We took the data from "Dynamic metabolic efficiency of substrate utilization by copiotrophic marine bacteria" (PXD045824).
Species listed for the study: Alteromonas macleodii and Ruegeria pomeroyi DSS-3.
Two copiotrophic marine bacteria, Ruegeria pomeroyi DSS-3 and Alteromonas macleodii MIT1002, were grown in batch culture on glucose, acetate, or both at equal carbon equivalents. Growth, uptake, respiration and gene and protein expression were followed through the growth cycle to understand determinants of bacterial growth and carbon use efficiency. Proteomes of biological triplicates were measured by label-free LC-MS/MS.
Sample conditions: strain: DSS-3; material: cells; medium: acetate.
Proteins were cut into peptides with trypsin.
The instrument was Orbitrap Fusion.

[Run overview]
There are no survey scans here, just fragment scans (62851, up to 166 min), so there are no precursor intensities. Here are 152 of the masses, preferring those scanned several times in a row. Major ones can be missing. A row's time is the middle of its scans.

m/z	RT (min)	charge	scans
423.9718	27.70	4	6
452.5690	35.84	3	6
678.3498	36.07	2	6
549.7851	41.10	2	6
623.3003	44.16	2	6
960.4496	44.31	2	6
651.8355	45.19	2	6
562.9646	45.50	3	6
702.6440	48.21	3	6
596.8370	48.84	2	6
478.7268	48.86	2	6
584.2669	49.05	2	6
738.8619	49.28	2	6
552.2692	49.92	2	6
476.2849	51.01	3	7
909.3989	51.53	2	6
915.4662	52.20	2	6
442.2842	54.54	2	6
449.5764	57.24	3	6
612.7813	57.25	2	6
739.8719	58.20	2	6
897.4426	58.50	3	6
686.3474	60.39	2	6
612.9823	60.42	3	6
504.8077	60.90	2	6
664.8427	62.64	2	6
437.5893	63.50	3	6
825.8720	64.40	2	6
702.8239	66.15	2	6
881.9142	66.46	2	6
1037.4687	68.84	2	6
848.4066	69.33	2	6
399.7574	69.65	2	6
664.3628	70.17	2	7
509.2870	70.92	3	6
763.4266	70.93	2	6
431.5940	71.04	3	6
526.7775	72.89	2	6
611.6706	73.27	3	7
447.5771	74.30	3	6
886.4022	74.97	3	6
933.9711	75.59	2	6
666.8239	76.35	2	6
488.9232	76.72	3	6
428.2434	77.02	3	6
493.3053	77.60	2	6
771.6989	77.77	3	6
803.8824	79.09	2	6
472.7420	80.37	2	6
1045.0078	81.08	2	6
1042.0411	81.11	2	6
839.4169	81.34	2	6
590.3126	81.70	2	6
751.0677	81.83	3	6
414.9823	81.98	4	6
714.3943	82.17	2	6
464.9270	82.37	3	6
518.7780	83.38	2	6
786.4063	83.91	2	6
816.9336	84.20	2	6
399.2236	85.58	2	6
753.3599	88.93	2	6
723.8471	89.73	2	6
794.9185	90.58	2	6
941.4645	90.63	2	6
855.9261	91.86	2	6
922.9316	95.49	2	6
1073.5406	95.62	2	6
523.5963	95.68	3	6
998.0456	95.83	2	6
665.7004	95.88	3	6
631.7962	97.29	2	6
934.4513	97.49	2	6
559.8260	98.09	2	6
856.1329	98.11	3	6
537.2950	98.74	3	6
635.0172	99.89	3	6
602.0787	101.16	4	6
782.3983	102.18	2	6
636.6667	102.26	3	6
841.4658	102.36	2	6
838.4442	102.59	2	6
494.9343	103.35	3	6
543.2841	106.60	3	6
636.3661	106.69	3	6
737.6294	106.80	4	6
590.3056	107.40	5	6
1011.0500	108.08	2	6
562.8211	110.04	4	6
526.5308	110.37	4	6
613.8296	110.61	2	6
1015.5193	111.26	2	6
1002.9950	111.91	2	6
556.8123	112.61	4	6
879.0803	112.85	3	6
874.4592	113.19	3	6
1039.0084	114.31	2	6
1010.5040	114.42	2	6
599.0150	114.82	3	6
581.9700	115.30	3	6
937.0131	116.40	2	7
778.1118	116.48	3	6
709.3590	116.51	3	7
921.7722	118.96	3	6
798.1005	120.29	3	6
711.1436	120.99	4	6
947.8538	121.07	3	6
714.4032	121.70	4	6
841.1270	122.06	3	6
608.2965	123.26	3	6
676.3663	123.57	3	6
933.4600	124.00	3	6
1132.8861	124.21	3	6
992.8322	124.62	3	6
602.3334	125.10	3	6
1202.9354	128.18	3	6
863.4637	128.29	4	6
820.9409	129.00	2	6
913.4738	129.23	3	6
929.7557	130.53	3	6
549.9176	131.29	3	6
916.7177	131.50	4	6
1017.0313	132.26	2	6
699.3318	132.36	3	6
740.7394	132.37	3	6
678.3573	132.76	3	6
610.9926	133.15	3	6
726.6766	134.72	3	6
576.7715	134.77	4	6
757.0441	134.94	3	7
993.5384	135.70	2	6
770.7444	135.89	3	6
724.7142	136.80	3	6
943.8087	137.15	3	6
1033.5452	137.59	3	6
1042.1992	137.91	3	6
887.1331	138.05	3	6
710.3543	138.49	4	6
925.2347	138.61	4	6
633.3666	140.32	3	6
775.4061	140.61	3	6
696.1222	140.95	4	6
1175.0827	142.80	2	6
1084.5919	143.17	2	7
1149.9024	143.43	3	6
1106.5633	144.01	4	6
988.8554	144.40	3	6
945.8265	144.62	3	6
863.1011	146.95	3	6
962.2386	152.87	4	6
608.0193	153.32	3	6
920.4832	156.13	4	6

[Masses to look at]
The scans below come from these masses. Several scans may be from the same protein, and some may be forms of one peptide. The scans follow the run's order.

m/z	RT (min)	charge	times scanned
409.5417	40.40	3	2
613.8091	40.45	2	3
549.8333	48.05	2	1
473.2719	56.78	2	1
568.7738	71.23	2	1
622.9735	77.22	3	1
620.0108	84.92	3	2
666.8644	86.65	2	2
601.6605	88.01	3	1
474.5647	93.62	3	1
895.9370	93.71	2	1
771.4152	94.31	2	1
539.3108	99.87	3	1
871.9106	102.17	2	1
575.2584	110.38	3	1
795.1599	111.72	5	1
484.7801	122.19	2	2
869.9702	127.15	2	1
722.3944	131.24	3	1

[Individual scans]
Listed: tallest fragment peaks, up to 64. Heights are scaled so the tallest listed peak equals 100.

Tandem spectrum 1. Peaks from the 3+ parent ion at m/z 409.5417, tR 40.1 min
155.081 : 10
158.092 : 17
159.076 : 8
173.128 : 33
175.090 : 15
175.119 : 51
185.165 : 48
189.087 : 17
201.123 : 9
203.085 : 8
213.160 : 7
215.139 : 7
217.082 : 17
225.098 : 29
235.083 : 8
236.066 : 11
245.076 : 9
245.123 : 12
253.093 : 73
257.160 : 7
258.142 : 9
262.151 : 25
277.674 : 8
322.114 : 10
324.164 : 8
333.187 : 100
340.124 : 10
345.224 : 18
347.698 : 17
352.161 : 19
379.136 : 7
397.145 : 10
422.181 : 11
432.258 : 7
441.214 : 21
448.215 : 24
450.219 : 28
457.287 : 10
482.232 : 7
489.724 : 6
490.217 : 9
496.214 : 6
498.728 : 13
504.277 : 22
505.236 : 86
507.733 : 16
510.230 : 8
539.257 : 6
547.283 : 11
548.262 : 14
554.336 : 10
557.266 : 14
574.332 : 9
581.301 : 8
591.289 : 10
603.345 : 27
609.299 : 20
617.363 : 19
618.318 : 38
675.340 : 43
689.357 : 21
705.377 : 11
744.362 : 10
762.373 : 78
Fragment ions: 175.119 [y1 +R], 262.151 [y2 +S], 333.187 [y3 +A], 448.215 [y4 +D], 505.236 [y5 +G], 618.318 [y6 +L], 675.340 [y7 +G], 762.373 [y8 +S], 450.219 [y9^2 +H], 507.733 [y10^2 +D], 557.266 [y11^2 +V], 213.160 [b2 +LV], 609.299 [b6], 158.092 [y1-NH3], 245.123 [y2-NH3], 744.362 [y8-H2O], 441.214 [y9-H2O^2], 498.728 [y10-H2O^2], 548.262 [y11-H2O^2], 591.289 [b6-H2O], 185.165 [a2], 581.301 [a6], 159.076 [internal-AS], 225.098 [internal-HS], 253.093 [internal-DH], 322.114 [internal-DHS-H2O], 340.124 [internal-DHS], 352.161 [internal-VDH], 397.145 [internal-DHSG]
Call: LVDHSGLGDASR [secure]

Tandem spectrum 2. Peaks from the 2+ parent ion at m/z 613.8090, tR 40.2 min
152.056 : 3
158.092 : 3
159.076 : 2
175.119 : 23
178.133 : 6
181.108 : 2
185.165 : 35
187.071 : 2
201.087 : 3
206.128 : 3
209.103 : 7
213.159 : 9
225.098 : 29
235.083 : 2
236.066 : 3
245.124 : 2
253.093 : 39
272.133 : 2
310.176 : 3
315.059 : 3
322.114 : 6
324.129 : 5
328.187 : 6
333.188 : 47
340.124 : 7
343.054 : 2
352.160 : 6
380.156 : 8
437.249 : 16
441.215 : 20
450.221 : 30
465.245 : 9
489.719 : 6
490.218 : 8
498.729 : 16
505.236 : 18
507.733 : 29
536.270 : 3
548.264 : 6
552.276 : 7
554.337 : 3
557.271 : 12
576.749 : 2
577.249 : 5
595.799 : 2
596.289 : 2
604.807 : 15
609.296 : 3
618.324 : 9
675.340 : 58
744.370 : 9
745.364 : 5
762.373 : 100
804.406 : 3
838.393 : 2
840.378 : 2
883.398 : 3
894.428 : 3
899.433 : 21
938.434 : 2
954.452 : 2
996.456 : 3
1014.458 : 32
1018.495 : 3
Same neutral mass as scan 1, in a different charge state and at about the same time. Recurring here: that scan's y3, y5, y6, y7, y8, y9^2, y10^2 and y11^2.
Fragment ions: 175.119 [y1 +R], 333.188 [y3 +AS], 505.236 [y5 +GD], 618.324 [y6 +L], 675.340 [y7 +G], 762.373 [y8 +S], 899.433 [y9 +H], 450.221 [y9^2], 1014.458 [y10 +D], 507.733 [y10^2], 557.271 [y11^2 +V], 213.159 [b2 +LV], 328.187 [b3 +D], 465.245 [b4 +H], 552.276 [b5 +S], 609.296 [b6 +G], 894.428 [b9 +LGD], 158.092 [y1-NH3], 245.124 [y2-NH3], 744.370 [y8-H2O], 441.215 [y9-H2O^2], 996.456 [y10-H2O], 498.729 [y10-H2O^2], 548.264 [y11-H2O^2], 310.176 [b3-H2O], 185.165 [a2], 437.249 [a4], 604.807 [p-H2O^2], 159.076 [internal-AS], 187.071 [internal-DA], 225.098 [internal-HS], 253.093 [internal-DH], 322.114 [internal-DHS-H2O], 340.124 [internal-DHS], 352.160 [internal-VDH]
Call: LVDHSGLGDASR [secure]

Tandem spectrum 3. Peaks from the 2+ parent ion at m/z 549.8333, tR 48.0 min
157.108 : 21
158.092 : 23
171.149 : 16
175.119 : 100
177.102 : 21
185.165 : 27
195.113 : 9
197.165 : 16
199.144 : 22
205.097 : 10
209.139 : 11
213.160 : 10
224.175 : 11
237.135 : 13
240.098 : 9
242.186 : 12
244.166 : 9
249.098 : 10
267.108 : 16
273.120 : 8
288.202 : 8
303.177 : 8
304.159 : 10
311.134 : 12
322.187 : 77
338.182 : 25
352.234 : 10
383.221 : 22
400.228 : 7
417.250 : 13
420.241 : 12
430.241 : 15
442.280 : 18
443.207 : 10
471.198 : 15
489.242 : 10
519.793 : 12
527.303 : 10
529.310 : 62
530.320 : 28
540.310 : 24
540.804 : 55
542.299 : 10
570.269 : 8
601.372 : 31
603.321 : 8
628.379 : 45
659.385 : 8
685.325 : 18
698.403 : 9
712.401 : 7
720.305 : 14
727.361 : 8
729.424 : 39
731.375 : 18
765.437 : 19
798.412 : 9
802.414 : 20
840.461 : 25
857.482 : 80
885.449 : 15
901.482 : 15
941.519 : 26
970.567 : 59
Fragment ions: 175.119 [y1 +R], 304.159 [y2 +E], 417.250 [y3 +I], 601.372 [y5 +AL], 729.424 [y6 +Q], 857.482 [y7 +Q], 970.567 [y8 +L], 242.186 [b2 +KL], 157.108 [y1-H2O], 158.092 [y1-NH3], 712.401 [y6-NH3], 840.461 [y7-NH3], 420.241 [y7-H2O^2], 224.175 [b2-H2O], 352.234 [b3-H2O]
Call: KLQQALIER [secure]
Apparently also in the isolation window: EKPSEGVVVAC[+57.0215]GEGAR (3+), giving 303.177 [y3], 489.242 [y5], 720.305 [y7], 727.361 [b7]

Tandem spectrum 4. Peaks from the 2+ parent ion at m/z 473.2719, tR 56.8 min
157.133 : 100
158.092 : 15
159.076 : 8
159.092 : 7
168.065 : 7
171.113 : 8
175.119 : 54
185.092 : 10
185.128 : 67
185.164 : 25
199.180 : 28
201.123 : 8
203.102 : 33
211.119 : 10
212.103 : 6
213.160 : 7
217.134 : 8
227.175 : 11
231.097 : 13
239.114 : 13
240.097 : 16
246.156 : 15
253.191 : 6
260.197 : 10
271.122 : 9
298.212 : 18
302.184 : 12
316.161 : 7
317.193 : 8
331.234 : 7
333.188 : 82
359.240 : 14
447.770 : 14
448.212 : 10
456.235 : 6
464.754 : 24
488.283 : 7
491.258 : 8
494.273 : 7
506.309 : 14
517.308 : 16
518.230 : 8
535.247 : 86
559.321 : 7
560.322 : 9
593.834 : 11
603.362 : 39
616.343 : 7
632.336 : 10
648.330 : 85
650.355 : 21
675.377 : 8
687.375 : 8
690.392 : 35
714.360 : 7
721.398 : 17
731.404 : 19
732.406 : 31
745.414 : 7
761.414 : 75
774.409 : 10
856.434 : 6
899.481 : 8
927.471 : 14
Fragment ions: 175.119 [y1 +R], 333.188 [y3 +GT], 448.212 [y4 +D], 535.247 [y5 +S], 648.330 [y6 +L], 761.414 [y7 +I], 185.128 [b2 +AI], 298.212 [b3 +I], 158.092 [y1-NH3], 316.161 [y3-NH3], 157.133 [a2], 464.754 [p-NH3^2], 159.076 [internal-GT], 199.180 [internal-II-CO], 201.123 [internal-LS], 227.175 [internal-II]
Call: AIILSDGTR [secure]

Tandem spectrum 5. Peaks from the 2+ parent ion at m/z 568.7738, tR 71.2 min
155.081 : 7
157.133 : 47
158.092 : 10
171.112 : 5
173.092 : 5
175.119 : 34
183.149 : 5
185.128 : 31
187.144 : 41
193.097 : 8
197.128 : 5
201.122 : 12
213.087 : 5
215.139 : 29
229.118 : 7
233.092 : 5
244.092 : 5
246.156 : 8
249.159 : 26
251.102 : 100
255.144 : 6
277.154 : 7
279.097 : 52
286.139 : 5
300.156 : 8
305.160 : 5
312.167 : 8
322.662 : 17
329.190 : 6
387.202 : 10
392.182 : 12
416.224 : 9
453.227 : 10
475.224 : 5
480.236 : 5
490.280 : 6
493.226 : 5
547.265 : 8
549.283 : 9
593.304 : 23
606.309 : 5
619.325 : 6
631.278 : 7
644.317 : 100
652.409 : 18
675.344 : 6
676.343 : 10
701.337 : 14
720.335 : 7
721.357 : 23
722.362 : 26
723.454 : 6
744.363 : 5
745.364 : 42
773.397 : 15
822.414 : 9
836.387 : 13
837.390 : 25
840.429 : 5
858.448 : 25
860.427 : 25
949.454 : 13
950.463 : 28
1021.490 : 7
Fragment ions: 175.119 [y1 +R], 329.190 [y3 +GP], 416.224 [y4 +S], 547.265 [y5 +M], 644.317 [y6 +P], 322.662 [y6^2], 745.364 [y7 +T], 858.448 [y8 +L], 279.097 [b2 +DY], 392.182 [b3 +L], 493.226 [b4 +T], 158.092 [y1-NH3], 255.144 [y2-NH3], 312.167 [y3-NH3], 251.102 [a2], 155.081 [internal-GP], 187.144 [internal-LT-CO], 197.128 [internal-LT-H2O], 215.139 [internal-LT], 249.159 [internal-YL-CO], 277.154 [internal-YL]
Call: DYLTPMSGPR [secure]

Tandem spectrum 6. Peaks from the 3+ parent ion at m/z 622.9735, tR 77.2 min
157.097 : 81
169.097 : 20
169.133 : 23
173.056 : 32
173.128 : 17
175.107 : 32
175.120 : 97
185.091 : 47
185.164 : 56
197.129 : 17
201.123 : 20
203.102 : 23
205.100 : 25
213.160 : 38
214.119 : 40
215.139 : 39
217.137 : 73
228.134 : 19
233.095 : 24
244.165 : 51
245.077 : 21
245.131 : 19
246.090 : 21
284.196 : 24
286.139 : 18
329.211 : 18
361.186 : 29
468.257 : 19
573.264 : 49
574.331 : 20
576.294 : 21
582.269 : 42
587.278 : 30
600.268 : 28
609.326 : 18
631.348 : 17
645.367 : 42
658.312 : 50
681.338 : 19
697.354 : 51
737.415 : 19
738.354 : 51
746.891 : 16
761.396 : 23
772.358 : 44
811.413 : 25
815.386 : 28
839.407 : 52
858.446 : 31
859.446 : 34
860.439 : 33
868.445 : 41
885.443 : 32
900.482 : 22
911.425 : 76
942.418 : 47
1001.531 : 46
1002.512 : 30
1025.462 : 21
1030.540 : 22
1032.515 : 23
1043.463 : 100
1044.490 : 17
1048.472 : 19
Fragment ions: 175.120 [y1 +R], 329.211 [y5^2], 468.257 [y7^2 +YD], 576.294 [y9^2 +TD], 697.354 [y11^2 +LE], 746.891 [y12^2 +V], 811.413 [y13^2 +E], 246.090 [b2 +MN], 1032.515 [y8-H2O]
Call: MNEVLETDYDNRVIR [secure]
Apparently also in the isolation window: MLTYKVDFTK (2+), giving 245.131 [b2], 609.326 [y5], 737.415 [y6], 900.482 [y7], 1001.531 [y8]

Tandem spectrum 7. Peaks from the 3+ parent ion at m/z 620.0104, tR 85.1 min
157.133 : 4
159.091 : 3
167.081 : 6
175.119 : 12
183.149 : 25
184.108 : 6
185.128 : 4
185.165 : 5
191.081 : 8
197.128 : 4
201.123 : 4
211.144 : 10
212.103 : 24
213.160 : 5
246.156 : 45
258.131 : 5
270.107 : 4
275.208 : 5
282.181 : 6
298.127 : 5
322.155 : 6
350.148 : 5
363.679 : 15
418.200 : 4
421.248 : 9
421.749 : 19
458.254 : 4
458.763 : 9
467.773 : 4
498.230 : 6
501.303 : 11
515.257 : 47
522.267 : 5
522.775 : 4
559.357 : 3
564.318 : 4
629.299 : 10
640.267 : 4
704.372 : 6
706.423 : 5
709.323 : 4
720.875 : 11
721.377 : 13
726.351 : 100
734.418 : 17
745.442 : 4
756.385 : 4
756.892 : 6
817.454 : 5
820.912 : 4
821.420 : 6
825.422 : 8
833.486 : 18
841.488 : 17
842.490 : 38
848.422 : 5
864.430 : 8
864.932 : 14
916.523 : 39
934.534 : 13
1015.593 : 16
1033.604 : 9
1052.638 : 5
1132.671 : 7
Fragment ions: 175.119 [y1 +R], 246.156 [y2 +A], 418.200 [y4 +GD], 515.257 [y5 +P], 258.131 [y5^2], 629.299 [y6 +N], 726.351 [y7 +P], 363.679 [y7^2], 825.422 [y8 +V], 213.160 [b2 +VL], 564.318 [b5 +VDH], 734.418 [b7 +GL], 833.486 [b8 +V], 934.534 [b9 +T], 467.773 [b9^2], 1033.604 [b10 +V], 1132.671 [b11 +V], 498.230 [y5-NH3], 709.323 [y7-NH3], 916.523 [b9-H2O], 458.763 [b9-H2O^2], 1015.593 [b10-H2O], 185.165 [a2], 706.423 [a7], 184.108 [internal-PN-CO], 197.128 [internal-VP], 201.123 [internal-VT], 212.103 [internal-PN], 270.107 [internal-PGD]
Call: VLVDHGLVTVVPNPGDAR [secure]

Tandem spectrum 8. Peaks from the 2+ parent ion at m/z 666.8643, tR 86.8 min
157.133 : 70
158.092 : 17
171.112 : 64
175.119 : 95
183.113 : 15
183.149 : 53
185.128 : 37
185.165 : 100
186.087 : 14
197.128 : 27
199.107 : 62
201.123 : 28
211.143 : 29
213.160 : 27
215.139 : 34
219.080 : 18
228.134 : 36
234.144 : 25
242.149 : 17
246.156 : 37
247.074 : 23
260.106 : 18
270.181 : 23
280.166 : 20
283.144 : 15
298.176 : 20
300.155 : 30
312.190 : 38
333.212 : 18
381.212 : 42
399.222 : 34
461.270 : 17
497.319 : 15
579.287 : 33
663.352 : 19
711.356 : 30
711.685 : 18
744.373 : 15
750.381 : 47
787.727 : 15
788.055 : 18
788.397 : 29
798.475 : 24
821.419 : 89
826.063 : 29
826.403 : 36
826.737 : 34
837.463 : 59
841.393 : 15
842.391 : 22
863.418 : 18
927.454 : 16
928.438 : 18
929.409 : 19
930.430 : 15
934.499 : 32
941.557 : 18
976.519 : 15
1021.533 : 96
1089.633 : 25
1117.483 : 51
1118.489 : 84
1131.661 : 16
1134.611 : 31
Fragment ions: 234.144 [y2 +SK], 333.212 [y3 +V], 461.270 [y4 +Q], 663.352 [y6 +AM], 750.381 [y7 +S], 821.419 [y8 +A], 934.499 [y9 +I], 1021.533 [y10 +S], 1134.611 [y11 +I], 199.107 [b2 +TP], 312.190 [b3 +I], 399.222 [b4 +S], 381.212 [b4-H2O], 171.112 [a2], 280.166 [internal-PIS-H2O], 298.176 [internal-PIS]
Call: TPISIASAMQVSK [secure]

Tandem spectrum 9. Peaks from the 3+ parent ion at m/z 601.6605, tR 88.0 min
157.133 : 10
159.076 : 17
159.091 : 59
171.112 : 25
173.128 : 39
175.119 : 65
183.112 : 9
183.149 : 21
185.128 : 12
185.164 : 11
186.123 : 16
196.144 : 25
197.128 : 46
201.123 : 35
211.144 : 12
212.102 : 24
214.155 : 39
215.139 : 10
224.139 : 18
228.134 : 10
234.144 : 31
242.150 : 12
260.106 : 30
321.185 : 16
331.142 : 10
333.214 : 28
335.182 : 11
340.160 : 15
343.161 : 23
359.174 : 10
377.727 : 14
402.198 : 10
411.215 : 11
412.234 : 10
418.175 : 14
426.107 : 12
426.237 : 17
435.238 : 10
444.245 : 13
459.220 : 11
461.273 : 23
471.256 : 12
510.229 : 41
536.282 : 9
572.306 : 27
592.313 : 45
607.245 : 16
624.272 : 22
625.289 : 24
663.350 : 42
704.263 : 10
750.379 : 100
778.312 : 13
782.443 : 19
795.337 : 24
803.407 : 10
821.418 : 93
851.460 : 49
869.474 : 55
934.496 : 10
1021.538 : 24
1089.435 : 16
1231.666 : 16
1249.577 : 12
Relative to scan 8, the neutral mass is about 470.25 Da heavier. Shared peaks include that scan's y2, y3, y4, y6, y7, y8, y9 and y10. Shifted by that mass: scan 8's b3 to 782.443 (b8 here), b4 to 869.474 (b9 here).
Fragment ions: 234.144 [y2 +SK], 333.214 [y3 +V], 461.273 [y4 +Q], 592.313 [y5 +M], 663.350 [y6 +A], 750.379 [y7 +S], 821.418 [y8 +A], 411.215 [y8^2], 934.496 [y9 +I], 1021.538 [y10 +S], 1231.666 [y12 +PI], 171.112 [b2 +LG], 343.161 [b4 +DG], 471.256 [b5 +K], 572.306 [b6 +T], 335.182 [b7^2 +P], 782.443 [b8 +I], 869.474 [b9 +S], 435.238 [b9^2], 444.245 [y4-NH3], 803.407 [y8-H2O], 851.460 [b9-H2O], 426.237 [b9-H2O^2], 157.133 [internal-IA-CO], 159.076 [internal-AS], 173.128 [internal-IS-CO], 183.112 [internal-IS-H2O], 183.149 [internal-PI-CO], 185.128 [internal-IA], 186.123 [internal-GK], 201.123 [internal-IS], 211.144 [internal-PI], 228.134 [internal-QV], 260.106 [internal-MQ], 331.142 [internal-AMQ], 359.174 [internal-MQV], 402.198 [internal-DGKT], 418.175 [internal-SAMQ]
Call: LGDGKTPISIASAMQVSK [secure]

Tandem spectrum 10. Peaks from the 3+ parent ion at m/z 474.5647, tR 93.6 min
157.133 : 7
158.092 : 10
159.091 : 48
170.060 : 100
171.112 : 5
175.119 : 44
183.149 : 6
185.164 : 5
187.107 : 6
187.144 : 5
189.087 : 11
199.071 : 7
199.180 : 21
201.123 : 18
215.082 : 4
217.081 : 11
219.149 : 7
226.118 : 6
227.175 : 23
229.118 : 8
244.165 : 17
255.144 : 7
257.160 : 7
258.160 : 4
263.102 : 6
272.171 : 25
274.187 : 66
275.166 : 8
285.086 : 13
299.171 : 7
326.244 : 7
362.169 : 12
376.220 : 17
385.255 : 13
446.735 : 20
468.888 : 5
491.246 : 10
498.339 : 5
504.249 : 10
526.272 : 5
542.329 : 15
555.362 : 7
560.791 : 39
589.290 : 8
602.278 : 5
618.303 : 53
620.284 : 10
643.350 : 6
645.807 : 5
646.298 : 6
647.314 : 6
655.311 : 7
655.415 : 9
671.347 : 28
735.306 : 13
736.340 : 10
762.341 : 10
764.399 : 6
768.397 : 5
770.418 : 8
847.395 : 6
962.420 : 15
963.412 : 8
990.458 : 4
Fragment ions: 175.119 [y1 +R], 274.187 [y2 +V], 589.290 [y5 +DAE], 446.735 [y7^2 +RF], 504.249 [y8^2 +D], 560.791 [y9^2 +L], 618.303 [y10^2 +D], 158.092 [y1-NH3], 257.160 [y2-NH3], 990.458 [y8-NH3], 468.888 [p-NH3^3], 159.091 [imm W]
Call: WDLDRFDAEVR [secure]
Apparently also in the isolation window: LIVFDVDEDTGAK (3+), giving 227.175 [b2], 326.244 [b3], 376.220 [y4], 491.246 [y5], 620.284 [y6]

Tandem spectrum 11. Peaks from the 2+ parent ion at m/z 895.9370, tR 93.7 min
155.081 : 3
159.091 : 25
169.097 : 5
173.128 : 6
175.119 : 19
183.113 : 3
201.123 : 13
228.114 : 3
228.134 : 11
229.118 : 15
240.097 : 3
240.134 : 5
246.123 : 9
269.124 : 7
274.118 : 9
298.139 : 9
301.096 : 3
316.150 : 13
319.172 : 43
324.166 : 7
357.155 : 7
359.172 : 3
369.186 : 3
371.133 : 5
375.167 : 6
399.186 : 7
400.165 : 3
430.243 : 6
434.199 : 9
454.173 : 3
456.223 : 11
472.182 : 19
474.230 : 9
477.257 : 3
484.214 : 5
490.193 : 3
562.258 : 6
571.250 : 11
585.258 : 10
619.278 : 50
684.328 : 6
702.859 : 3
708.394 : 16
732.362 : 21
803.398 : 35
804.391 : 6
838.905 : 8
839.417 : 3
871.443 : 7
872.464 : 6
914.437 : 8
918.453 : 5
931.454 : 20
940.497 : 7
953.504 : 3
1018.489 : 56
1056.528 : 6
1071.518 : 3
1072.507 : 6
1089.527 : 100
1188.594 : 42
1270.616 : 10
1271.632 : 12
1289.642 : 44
Fragment ions: 175.119 [y1 +R], 319.172 [y3 +GS], 434.199 [y4 +D], 562.258 [y5 +Q], 619.278 [y6 +G], 732.362 [y7 +L], 803.398 [y8 +A], 931.454 [y9 +Q], 1018.489 [y10 +S], 1089.527 [y11 +A], 1188.594 [y12 +V], 1289.642 [y13 +T], 229.118 [b2 +ID], 316.150 [b3 +S], 914.437 [y9-NH3], 1071.518 [y11-H2O], 1072.507 [y11-NH3], 1271.632 [y13-H2O], 298.139 [b3-H2O], 484.214 [b4-H2O], 684.328 [b6-H2O], 201.123 [a2], 246.123 [internal-SW-CO], 274.118 [internal-SW], 357.155 [internal-SWT-H2O], 375.167 [internal-SWT], 490.193 [internal-DSWT], 159.091 [imm W]
Call: IDSWTVASQALGQDGSR [secure]

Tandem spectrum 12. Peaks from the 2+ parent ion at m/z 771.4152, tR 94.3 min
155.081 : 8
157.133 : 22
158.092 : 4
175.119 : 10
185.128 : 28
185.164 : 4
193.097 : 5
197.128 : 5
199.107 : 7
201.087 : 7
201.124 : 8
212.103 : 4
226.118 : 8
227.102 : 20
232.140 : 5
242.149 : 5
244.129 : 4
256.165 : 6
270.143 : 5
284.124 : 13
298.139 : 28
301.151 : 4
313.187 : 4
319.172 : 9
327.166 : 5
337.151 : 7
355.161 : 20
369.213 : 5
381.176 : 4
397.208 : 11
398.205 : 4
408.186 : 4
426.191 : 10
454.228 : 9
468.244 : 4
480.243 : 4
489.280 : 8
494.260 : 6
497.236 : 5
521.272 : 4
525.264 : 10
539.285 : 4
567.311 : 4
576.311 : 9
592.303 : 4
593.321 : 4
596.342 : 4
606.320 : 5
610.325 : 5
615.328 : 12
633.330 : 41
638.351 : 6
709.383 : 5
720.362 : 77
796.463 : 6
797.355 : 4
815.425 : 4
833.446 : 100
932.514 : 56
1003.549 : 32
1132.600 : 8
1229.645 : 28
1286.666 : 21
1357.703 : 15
Fragment ions: 175.119 [y1 +R], 232.140 [y2 +G], 319.172 [y3 +S], 489.280 [y5 +GL], 576.311 [y6 +S], 633.330 [y7 +G], 720.362 [y8 +S], 833.446 [y9 +L], 932.514 [y10 +V], 1003.549 [y11 +A], 1132.600 [y12 +E], 1229.645 [y13 +P], 615.328 [y13^2], 1286.666 [y14 +G], 1357.703 [y15 +A], 185.128 [b2 +AL], 256.165 [b3 +A], 313.187 [b4 +G], 539.285 [b6 +PE], 610.325 [b7 +A], 709.383 [b8 +V], 158.092 [y1-NH3], 606.320 [y13-H2O^2], 521.272 [b6-H2O], 592.303 [b7-H2O], 157.133 [a2], 155.081 [internal-GP], 199.107 [internal-PE-CO], 201.087 [internal-EA], 201.124 [internal-LS], 226.118 [internal-AGP], 227.102 [internal-PE], 242.149 [internal-LAG], 284.124 [internal-GPE], 298.139 [internal-PEA], 355.161 [internal-AGPE], 397.208 [internal-PEAV]
Call: ALAGPEAVLSGSGLSGR [secure]

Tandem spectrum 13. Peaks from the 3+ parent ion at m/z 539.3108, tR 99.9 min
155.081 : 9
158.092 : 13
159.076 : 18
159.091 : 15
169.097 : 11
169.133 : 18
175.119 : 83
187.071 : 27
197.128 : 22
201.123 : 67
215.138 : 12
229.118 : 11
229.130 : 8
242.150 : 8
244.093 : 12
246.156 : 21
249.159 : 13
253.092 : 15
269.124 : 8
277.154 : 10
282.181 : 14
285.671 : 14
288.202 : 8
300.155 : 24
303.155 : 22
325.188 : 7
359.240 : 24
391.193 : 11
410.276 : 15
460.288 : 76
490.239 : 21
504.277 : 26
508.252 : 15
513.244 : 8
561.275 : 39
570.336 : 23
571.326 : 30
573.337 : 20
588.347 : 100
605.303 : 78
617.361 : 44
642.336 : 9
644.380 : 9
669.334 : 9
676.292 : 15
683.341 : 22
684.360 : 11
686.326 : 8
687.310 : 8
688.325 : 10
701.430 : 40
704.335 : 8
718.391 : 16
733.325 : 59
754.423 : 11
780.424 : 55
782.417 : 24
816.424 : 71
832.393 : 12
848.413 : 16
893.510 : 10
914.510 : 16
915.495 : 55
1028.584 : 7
Fragment ions: 175.119 [y1 +R], 246.156 [y2 +A], 359.240 [y3 +L], 460.288 [y4 +T], 588.347 [y5 +Q], 701.430 [y6 +L], 410.276 [b4], 573.337 [b5 +Y], 644.380 [b6 +A], 816.424 [b8 +GD], 915.495 [b9 +V], 1028.584 [b10 +L], 158.092 [y1-NH3], 229.130 [y2-NH3], 570.336 [y5-H2O], 285.671 [y5-H2O^2], 197.128 [b4-NH3^2], 169.097 [internal-PA], 215.138 [internal-TL], 242.150 [internal-LQ], 244.093 [internal-AGD], 249.159 [internal-LY-CO], 277.154 [internal-LY], 282.181 [internal-PAL]
Call: KPALYAGDVLQTLAR [secure]
Apparently also in the isolation window: FLHDLGVVGDAWER (3+), giving 490.239 [y3], 513.244 [b4], 561.275 [y4], 733.325 [y6], 782.417 [b7], 832.393 [y7]

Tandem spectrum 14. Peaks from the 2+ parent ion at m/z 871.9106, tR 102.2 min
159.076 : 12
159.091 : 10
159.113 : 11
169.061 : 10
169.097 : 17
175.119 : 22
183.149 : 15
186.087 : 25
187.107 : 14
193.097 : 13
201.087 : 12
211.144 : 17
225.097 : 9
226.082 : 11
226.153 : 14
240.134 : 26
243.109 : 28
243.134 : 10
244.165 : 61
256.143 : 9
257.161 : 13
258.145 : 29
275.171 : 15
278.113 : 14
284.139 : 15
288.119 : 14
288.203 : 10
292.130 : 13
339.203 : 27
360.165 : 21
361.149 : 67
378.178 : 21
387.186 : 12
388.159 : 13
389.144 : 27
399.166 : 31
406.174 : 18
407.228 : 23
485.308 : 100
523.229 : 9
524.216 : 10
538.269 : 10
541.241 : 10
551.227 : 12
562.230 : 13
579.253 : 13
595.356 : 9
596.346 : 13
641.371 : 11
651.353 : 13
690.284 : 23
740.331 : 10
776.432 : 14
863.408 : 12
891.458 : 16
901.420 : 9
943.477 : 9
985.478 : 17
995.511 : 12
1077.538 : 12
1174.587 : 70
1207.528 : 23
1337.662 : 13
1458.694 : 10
Fragment ions: 275.171 [y2 +QK], 485.308 [y4 +PL], 776.432 [y6 +YQ], 891.458 [y7 +D], 1077.538 [y8 +W], 1174.587 [y9 +P], 1337.662 [y10 +Y], 186.087 [b2 +QG], 243.109 [b3 +G], 406.174 [b4 +Y], 257.161 [y2-H2O], 258.145 [y2-NH3], 596.346 [y5-NH3], 169.061 [b2-NH3], 225.097 [b3-H2O], 226.082 [b3-NH3], 388.159 [b4-H2O], 389.144 [b4-NH3], 551.227 [b5-H2O], 378.178 [a4], 863.408 [p-NH3^2], 278.113 [internal-GGY], 339.203 [internal-QPL], 399.166 [internal-PWD], 562.230 [internal-YPWD], 690.284 [internal-PWDYQ], 159.091 [imm W]
Call: QGGYYPWDYQPLQK [secure]
Apparently also in the isolation window: VSAELEGKEVDDEDLNGYLMYPK (3+), giving 187.107 [b2], 244.165 [y2], 387.186 [b4], 407.228 [y3], 538.269 [y4], 651.353 [y5], 943.477 [b9], 985.478 [y8]

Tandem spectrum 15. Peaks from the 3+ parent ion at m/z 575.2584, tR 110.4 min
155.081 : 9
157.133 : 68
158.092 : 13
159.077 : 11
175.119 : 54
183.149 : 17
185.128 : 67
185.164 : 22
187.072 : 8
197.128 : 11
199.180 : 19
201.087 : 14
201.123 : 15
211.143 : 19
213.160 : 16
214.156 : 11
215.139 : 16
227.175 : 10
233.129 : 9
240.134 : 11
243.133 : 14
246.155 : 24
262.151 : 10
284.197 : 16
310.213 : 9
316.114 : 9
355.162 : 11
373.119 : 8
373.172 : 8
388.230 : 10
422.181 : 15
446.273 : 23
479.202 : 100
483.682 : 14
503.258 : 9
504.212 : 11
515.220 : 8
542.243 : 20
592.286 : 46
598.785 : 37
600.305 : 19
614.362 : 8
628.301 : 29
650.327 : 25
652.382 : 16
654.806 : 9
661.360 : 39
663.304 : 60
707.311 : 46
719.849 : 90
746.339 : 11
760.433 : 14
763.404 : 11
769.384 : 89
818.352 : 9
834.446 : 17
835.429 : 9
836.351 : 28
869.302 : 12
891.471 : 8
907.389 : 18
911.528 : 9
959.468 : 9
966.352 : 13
Fragment ions: 175.119 [y1 +R], 262.151 [y2 +S], 422.181 [y3 +C[+57.0215]], 479.202 [y4 +G], 592.286 [y5 +L], 707.311 [y6 +D], 836.351 [y7 +E], 907.389 [y8 +A], 504.212 [b5], 746.339 [b7 +IE], 158.092 [y1-NH3], 818.352 [y7-H2O], 373.119 [b4-H2O], 316.114 [internal-AED], 373.172 [internal-DGSL]
Call: MDGSLIEAAEDLGC[+57.0215]SR [secure]

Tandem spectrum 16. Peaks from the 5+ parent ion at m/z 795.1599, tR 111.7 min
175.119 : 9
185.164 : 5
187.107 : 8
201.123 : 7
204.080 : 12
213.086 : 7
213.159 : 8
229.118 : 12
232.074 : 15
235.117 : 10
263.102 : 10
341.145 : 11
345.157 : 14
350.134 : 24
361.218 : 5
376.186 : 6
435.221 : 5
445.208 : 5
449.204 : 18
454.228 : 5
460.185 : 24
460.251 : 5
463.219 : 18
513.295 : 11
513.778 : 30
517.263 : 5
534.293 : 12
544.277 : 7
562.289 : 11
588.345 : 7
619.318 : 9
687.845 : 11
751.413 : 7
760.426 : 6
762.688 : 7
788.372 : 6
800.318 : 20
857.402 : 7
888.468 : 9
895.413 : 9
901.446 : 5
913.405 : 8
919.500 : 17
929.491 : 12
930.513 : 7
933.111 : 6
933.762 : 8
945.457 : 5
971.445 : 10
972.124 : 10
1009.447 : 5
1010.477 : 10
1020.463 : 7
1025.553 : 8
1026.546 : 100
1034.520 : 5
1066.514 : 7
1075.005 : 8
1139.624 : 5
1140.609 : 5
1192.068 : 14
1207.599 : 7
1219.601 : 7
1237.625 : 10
Fragment ions: 175.119 [y1 +R], 760.426 [y7], 1025.553 [y9 +HQ], 1237.625 [y11 +PD], 619.318 [y11^2], 687.845 [y12^2 +H], 1010.477 [y18^2], 1075.005 [y19^2 +E], 762.688 [y20^3 +H], 1192.068 [y21^2 +P], 895.413 [y24^3 +DAD], 933.111 [y25^3 +L], 971.445 [y26^3 +D], 1020.463 [y27^3 +F], 232.074 [b2 +C[+57.0215]A], 345.157 [b3 +L], 460.185 [b4 +D], 800.318 [b7 +PDQ], 913.405 [b8 +L], 1219.601 [y11-H2O], 204.080 [a2], 341.145 [internal-PDQ], 376.186 [internal-LFD], 454.228 [internal-PDQL]
Call: C[+57.0215]ALDPDQLFDLDADPHEMTNLADHPDHQGTVQSLR [secure]
Apparently also in the isolation window: GKDYFVQDLVGGADPAYSINVR (3+), giving 588.345 [y5], 919.500 [y8], 1034.520 [y9], 1066.514 [b9]

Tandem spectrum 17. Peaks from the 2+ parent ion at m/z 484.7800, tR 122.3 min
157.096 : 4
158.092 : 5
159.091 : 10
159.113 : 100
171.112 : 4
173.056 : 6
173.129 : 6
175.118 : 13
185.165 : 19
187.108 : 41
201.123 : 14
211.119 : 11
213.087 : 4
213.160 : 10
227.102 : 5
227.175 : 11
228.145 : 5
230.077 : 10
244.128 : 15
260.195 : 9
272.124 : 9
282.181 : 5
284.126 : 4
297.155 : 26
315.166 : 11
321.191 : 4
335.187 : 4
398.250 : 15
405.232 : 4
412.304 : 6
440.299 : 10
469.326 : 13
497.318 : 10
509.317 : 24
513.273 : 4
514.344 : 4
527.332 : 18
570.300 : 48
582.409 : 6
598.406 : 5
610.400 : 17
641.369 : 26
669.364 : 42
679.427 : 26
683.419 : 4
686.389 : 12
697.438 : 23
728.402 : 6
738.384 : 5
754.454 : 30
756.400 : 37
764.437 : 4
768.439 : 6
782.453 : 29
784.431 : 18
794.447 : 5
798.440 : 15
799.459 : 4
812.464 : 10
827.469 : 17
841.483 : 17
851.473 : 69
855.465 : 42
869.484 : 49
Fragment ions: 175.118 [y1 +R], 798.440 [y8], 855.465 [y9 +G], 171.112 [b2 +LG], 794.447 [b9], 158.092 [y1-NH3], 228.145 [y2-H2O], 513.273 [y5-H2O]
Call: LGVPAADVAR [uncertain]

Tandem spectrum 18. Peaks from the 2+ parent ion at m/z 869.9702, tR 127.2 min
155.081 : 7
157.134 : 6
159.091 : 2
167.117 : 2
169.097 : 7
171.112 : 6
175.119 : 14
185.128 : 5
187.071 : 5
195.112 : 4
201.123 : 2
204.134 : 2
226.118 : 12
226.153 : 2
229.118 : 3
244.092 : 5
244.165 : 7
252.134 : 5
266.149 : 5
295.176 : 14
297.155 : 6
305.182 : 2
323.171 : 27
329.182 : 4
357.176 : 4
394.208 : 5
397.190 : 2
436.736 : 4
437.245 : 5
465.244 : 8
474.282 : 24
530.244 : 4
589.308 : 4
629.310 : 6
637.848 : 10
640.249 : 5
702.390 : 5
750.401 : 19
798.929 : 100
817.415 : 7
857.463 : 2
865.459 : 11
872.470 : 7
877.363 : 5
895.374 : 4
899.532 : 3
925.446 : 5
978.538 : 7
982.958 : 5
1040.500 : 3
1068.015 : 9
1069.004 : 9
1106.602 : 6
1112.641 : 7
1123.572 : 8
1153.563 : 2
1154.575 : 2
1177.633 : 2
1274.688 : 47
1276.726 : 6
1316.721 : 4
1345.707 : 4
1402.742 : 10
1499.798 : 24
Fragment ions: 175.119 [y1 +R], 474.282 [y3 +WL], 589.308 [y4 +D], 702.390 [y5 +L], 865.459 [y6 +Y], 978.538 [y7 +L], 1106.602 [y8 +Q], 1177.633 [y9 +A], 1274.688 [y10 +P], 637.848 [y10^2], 1402.742 [y12 +GA], 1499.798 [y13 +P], 750.401 [y13^2], 798.929 [y14^2 +P], 394.208 [b5], 465.244 [b6 +A], 155.081 [internal-PG], 167.117 [internal-PP-CO], 169.097 [internal-AP], 195.112 [internal-PP], 201.123 [internal-LD-CO], 226.118 [internal-PGA], 229.118 [internal-LD], 252.134 [internal-PPG], 266.149 [internal-APP], 297.155 [internal-PAQ], 323.171 [internal-APPG], 159.091 [imm W]
Call: AAPPGAPAQLYLDWLR [secure]

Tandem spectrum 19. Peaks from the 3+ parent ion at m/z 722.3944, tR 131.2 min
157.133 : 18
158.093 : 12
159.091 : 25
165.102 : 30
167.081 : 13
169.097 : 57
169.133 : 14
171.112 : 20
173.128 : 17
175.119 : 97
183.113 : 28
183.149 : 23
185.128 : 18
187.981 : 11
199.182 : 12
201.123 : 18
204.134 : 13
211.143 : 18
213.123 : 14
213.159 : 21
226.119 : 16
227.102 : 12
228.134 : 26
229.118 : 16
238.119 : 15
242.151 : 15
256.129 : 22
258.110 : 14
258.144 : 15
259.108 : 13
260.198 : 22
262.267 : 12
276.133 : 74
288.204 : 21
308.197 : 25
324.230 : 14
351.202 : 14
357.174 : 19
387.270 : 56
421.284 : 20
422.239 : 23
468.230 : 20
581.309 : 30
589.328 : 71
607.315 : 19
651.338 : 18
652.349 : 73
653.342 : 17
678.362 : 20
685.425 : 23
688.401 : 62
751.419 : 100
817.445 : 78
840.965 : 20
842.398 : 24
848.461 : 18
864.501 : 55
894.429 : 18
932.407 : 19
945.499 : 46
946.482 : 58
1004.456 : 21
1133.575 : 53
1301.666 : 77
Fragment ions: 175.119 [y1 +R], 288.204 [y2 +L], 387.270 [y3 +V], 589.328 [y5 +SD], 688.401 [y6 +V], 817.445 [y7 +E], 945.499 [y8 +Q], 1133.575 [y10 +ST], 1301.666 [y12 +PA], 651.338 [y12^2], 468.230 [b4], 581.309 [b5 +L], 652.349 [b6 +A], 751.419 [b7 +V], 864.501 [b8 +L], 158.093 [y1-NH3], 840.965 [y16-NH3^2], 157.133 [internal-LA-CO], 169.097 [internal-PA], 171.112 [internal-AV], 183.149 [internal-PL-CO], 185.128 [internal-LA], 201.123 [internal-EV-CO], 211.143 [internal-PL], 213.159 [internal-VL], 229.118 [internal-EV], 238.119 [internal-PAS-H2O], 256.129 [internal-PAS], 258.110 [internal-QE], 308.197 [internal-PPL], 324.230 [internal-PLL], 421.284 [internal-PPLL]
Call: C[+57.0215]PPLLAVLPASTQEVSDVLR [secure]

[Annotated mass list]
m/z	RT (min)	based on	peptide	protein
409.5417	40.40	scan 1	LVDHSGLGDASR	dacB
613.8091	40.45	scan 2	LVDHSGLGDASR	dacB
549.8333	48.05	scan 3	KLQQALIER	dacB
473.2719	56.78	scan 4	AIILSDGTR	SH3b domain-containing protein (Q5LRQ2)
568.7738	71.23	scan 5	DYLTPMSGPR	SH3b domain-containing protein (Q5LRQ2)
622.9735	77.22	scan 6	MNEVLETDYDNRVIR	glcD
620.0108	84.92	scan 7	VLVDHGLVTVVPNPGDAR	Transcriptional regulator, MarR family (Q5LTM9)
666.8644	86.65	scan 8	TPISIASAMQVSK	Transcriptional regulator, MarR family (Q5LTM9)
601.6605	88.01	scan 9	LGDGKTPISIASAMQVSK	Transcriptional regulator, MarR family (Q5LTM9)
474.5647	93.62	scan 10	WDLDRFDAEVR	betC-1
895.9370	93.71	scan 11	IDSWTVASQALGQDGSR	dacB
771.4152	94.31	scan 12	ALAGPEAVLSGSGLSGR	dacB
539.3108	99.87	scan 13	KPALYAGDVLQTLAR	dacB
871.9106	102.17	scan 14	QGGYYPWDYQPLQK	betC-1
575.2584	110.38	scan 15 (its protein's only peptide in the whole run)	MDGSLIEAAEDLGC[+57.0215]SR	potH (rests on one peptide)
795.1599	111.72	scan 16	C[+57.0215]ALDPDQLFDLDADPHEMTNLADHPDHQGTVQSLR	betC-1
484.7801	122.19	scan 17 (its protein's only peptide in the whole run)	LGVPAADVAR (only a guess)	Acyl-CoA synthetase, putative (Q5LKU2), if the peptide is right (rests on one peptide)
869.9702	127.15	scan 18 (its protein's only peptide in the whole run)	AAPPGAPAQLYLDWLR	Transcriptional regulator, LysR family (Q5LPI8) (rests on one peptide)
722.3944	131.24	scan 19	C[+57.0215]PPLLAVLPASTQEVSDVLR	glcD

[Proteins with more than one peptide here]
- Scans 1, 2, 3, 11, 12 and 13: 5 peptides of D-alanyl-D-alanine carboxypeptidase/D-alanyl-D-alanine-endopeptidase (dacB, Q5LW91). These scans cover residues 43-59, 245-261, 267-281, 367-378 and 481-489 of its 496 residues.
- Scans 4 and 5: 2 peptides of SH3b domain-containing protein (SPO2073, Q5LRQ2). These scans cover residues 188-196 and 202-211 of its 231 residues.
- Scans 6 and 19: 2 peptides of Glycolate oxidase, GlcD subunit (glcD, Q5LMT4). These scans cover residues 50-69 and 105-119 of its 482 residues.
- Scans 7, 8 and 9: 3 peptides of Transcriptional regulator, MarR family (SPO1384, Q5LTM9). These scans cover residues 55-72 and 81-98 of its 153 residues.
- Scans 10, 14 and 16: 3 peptides of Choline sulfatase (betC-1, Q5LUH1). These scans cover residues 398-432, 439-449 and 464-477 of its 502 residues.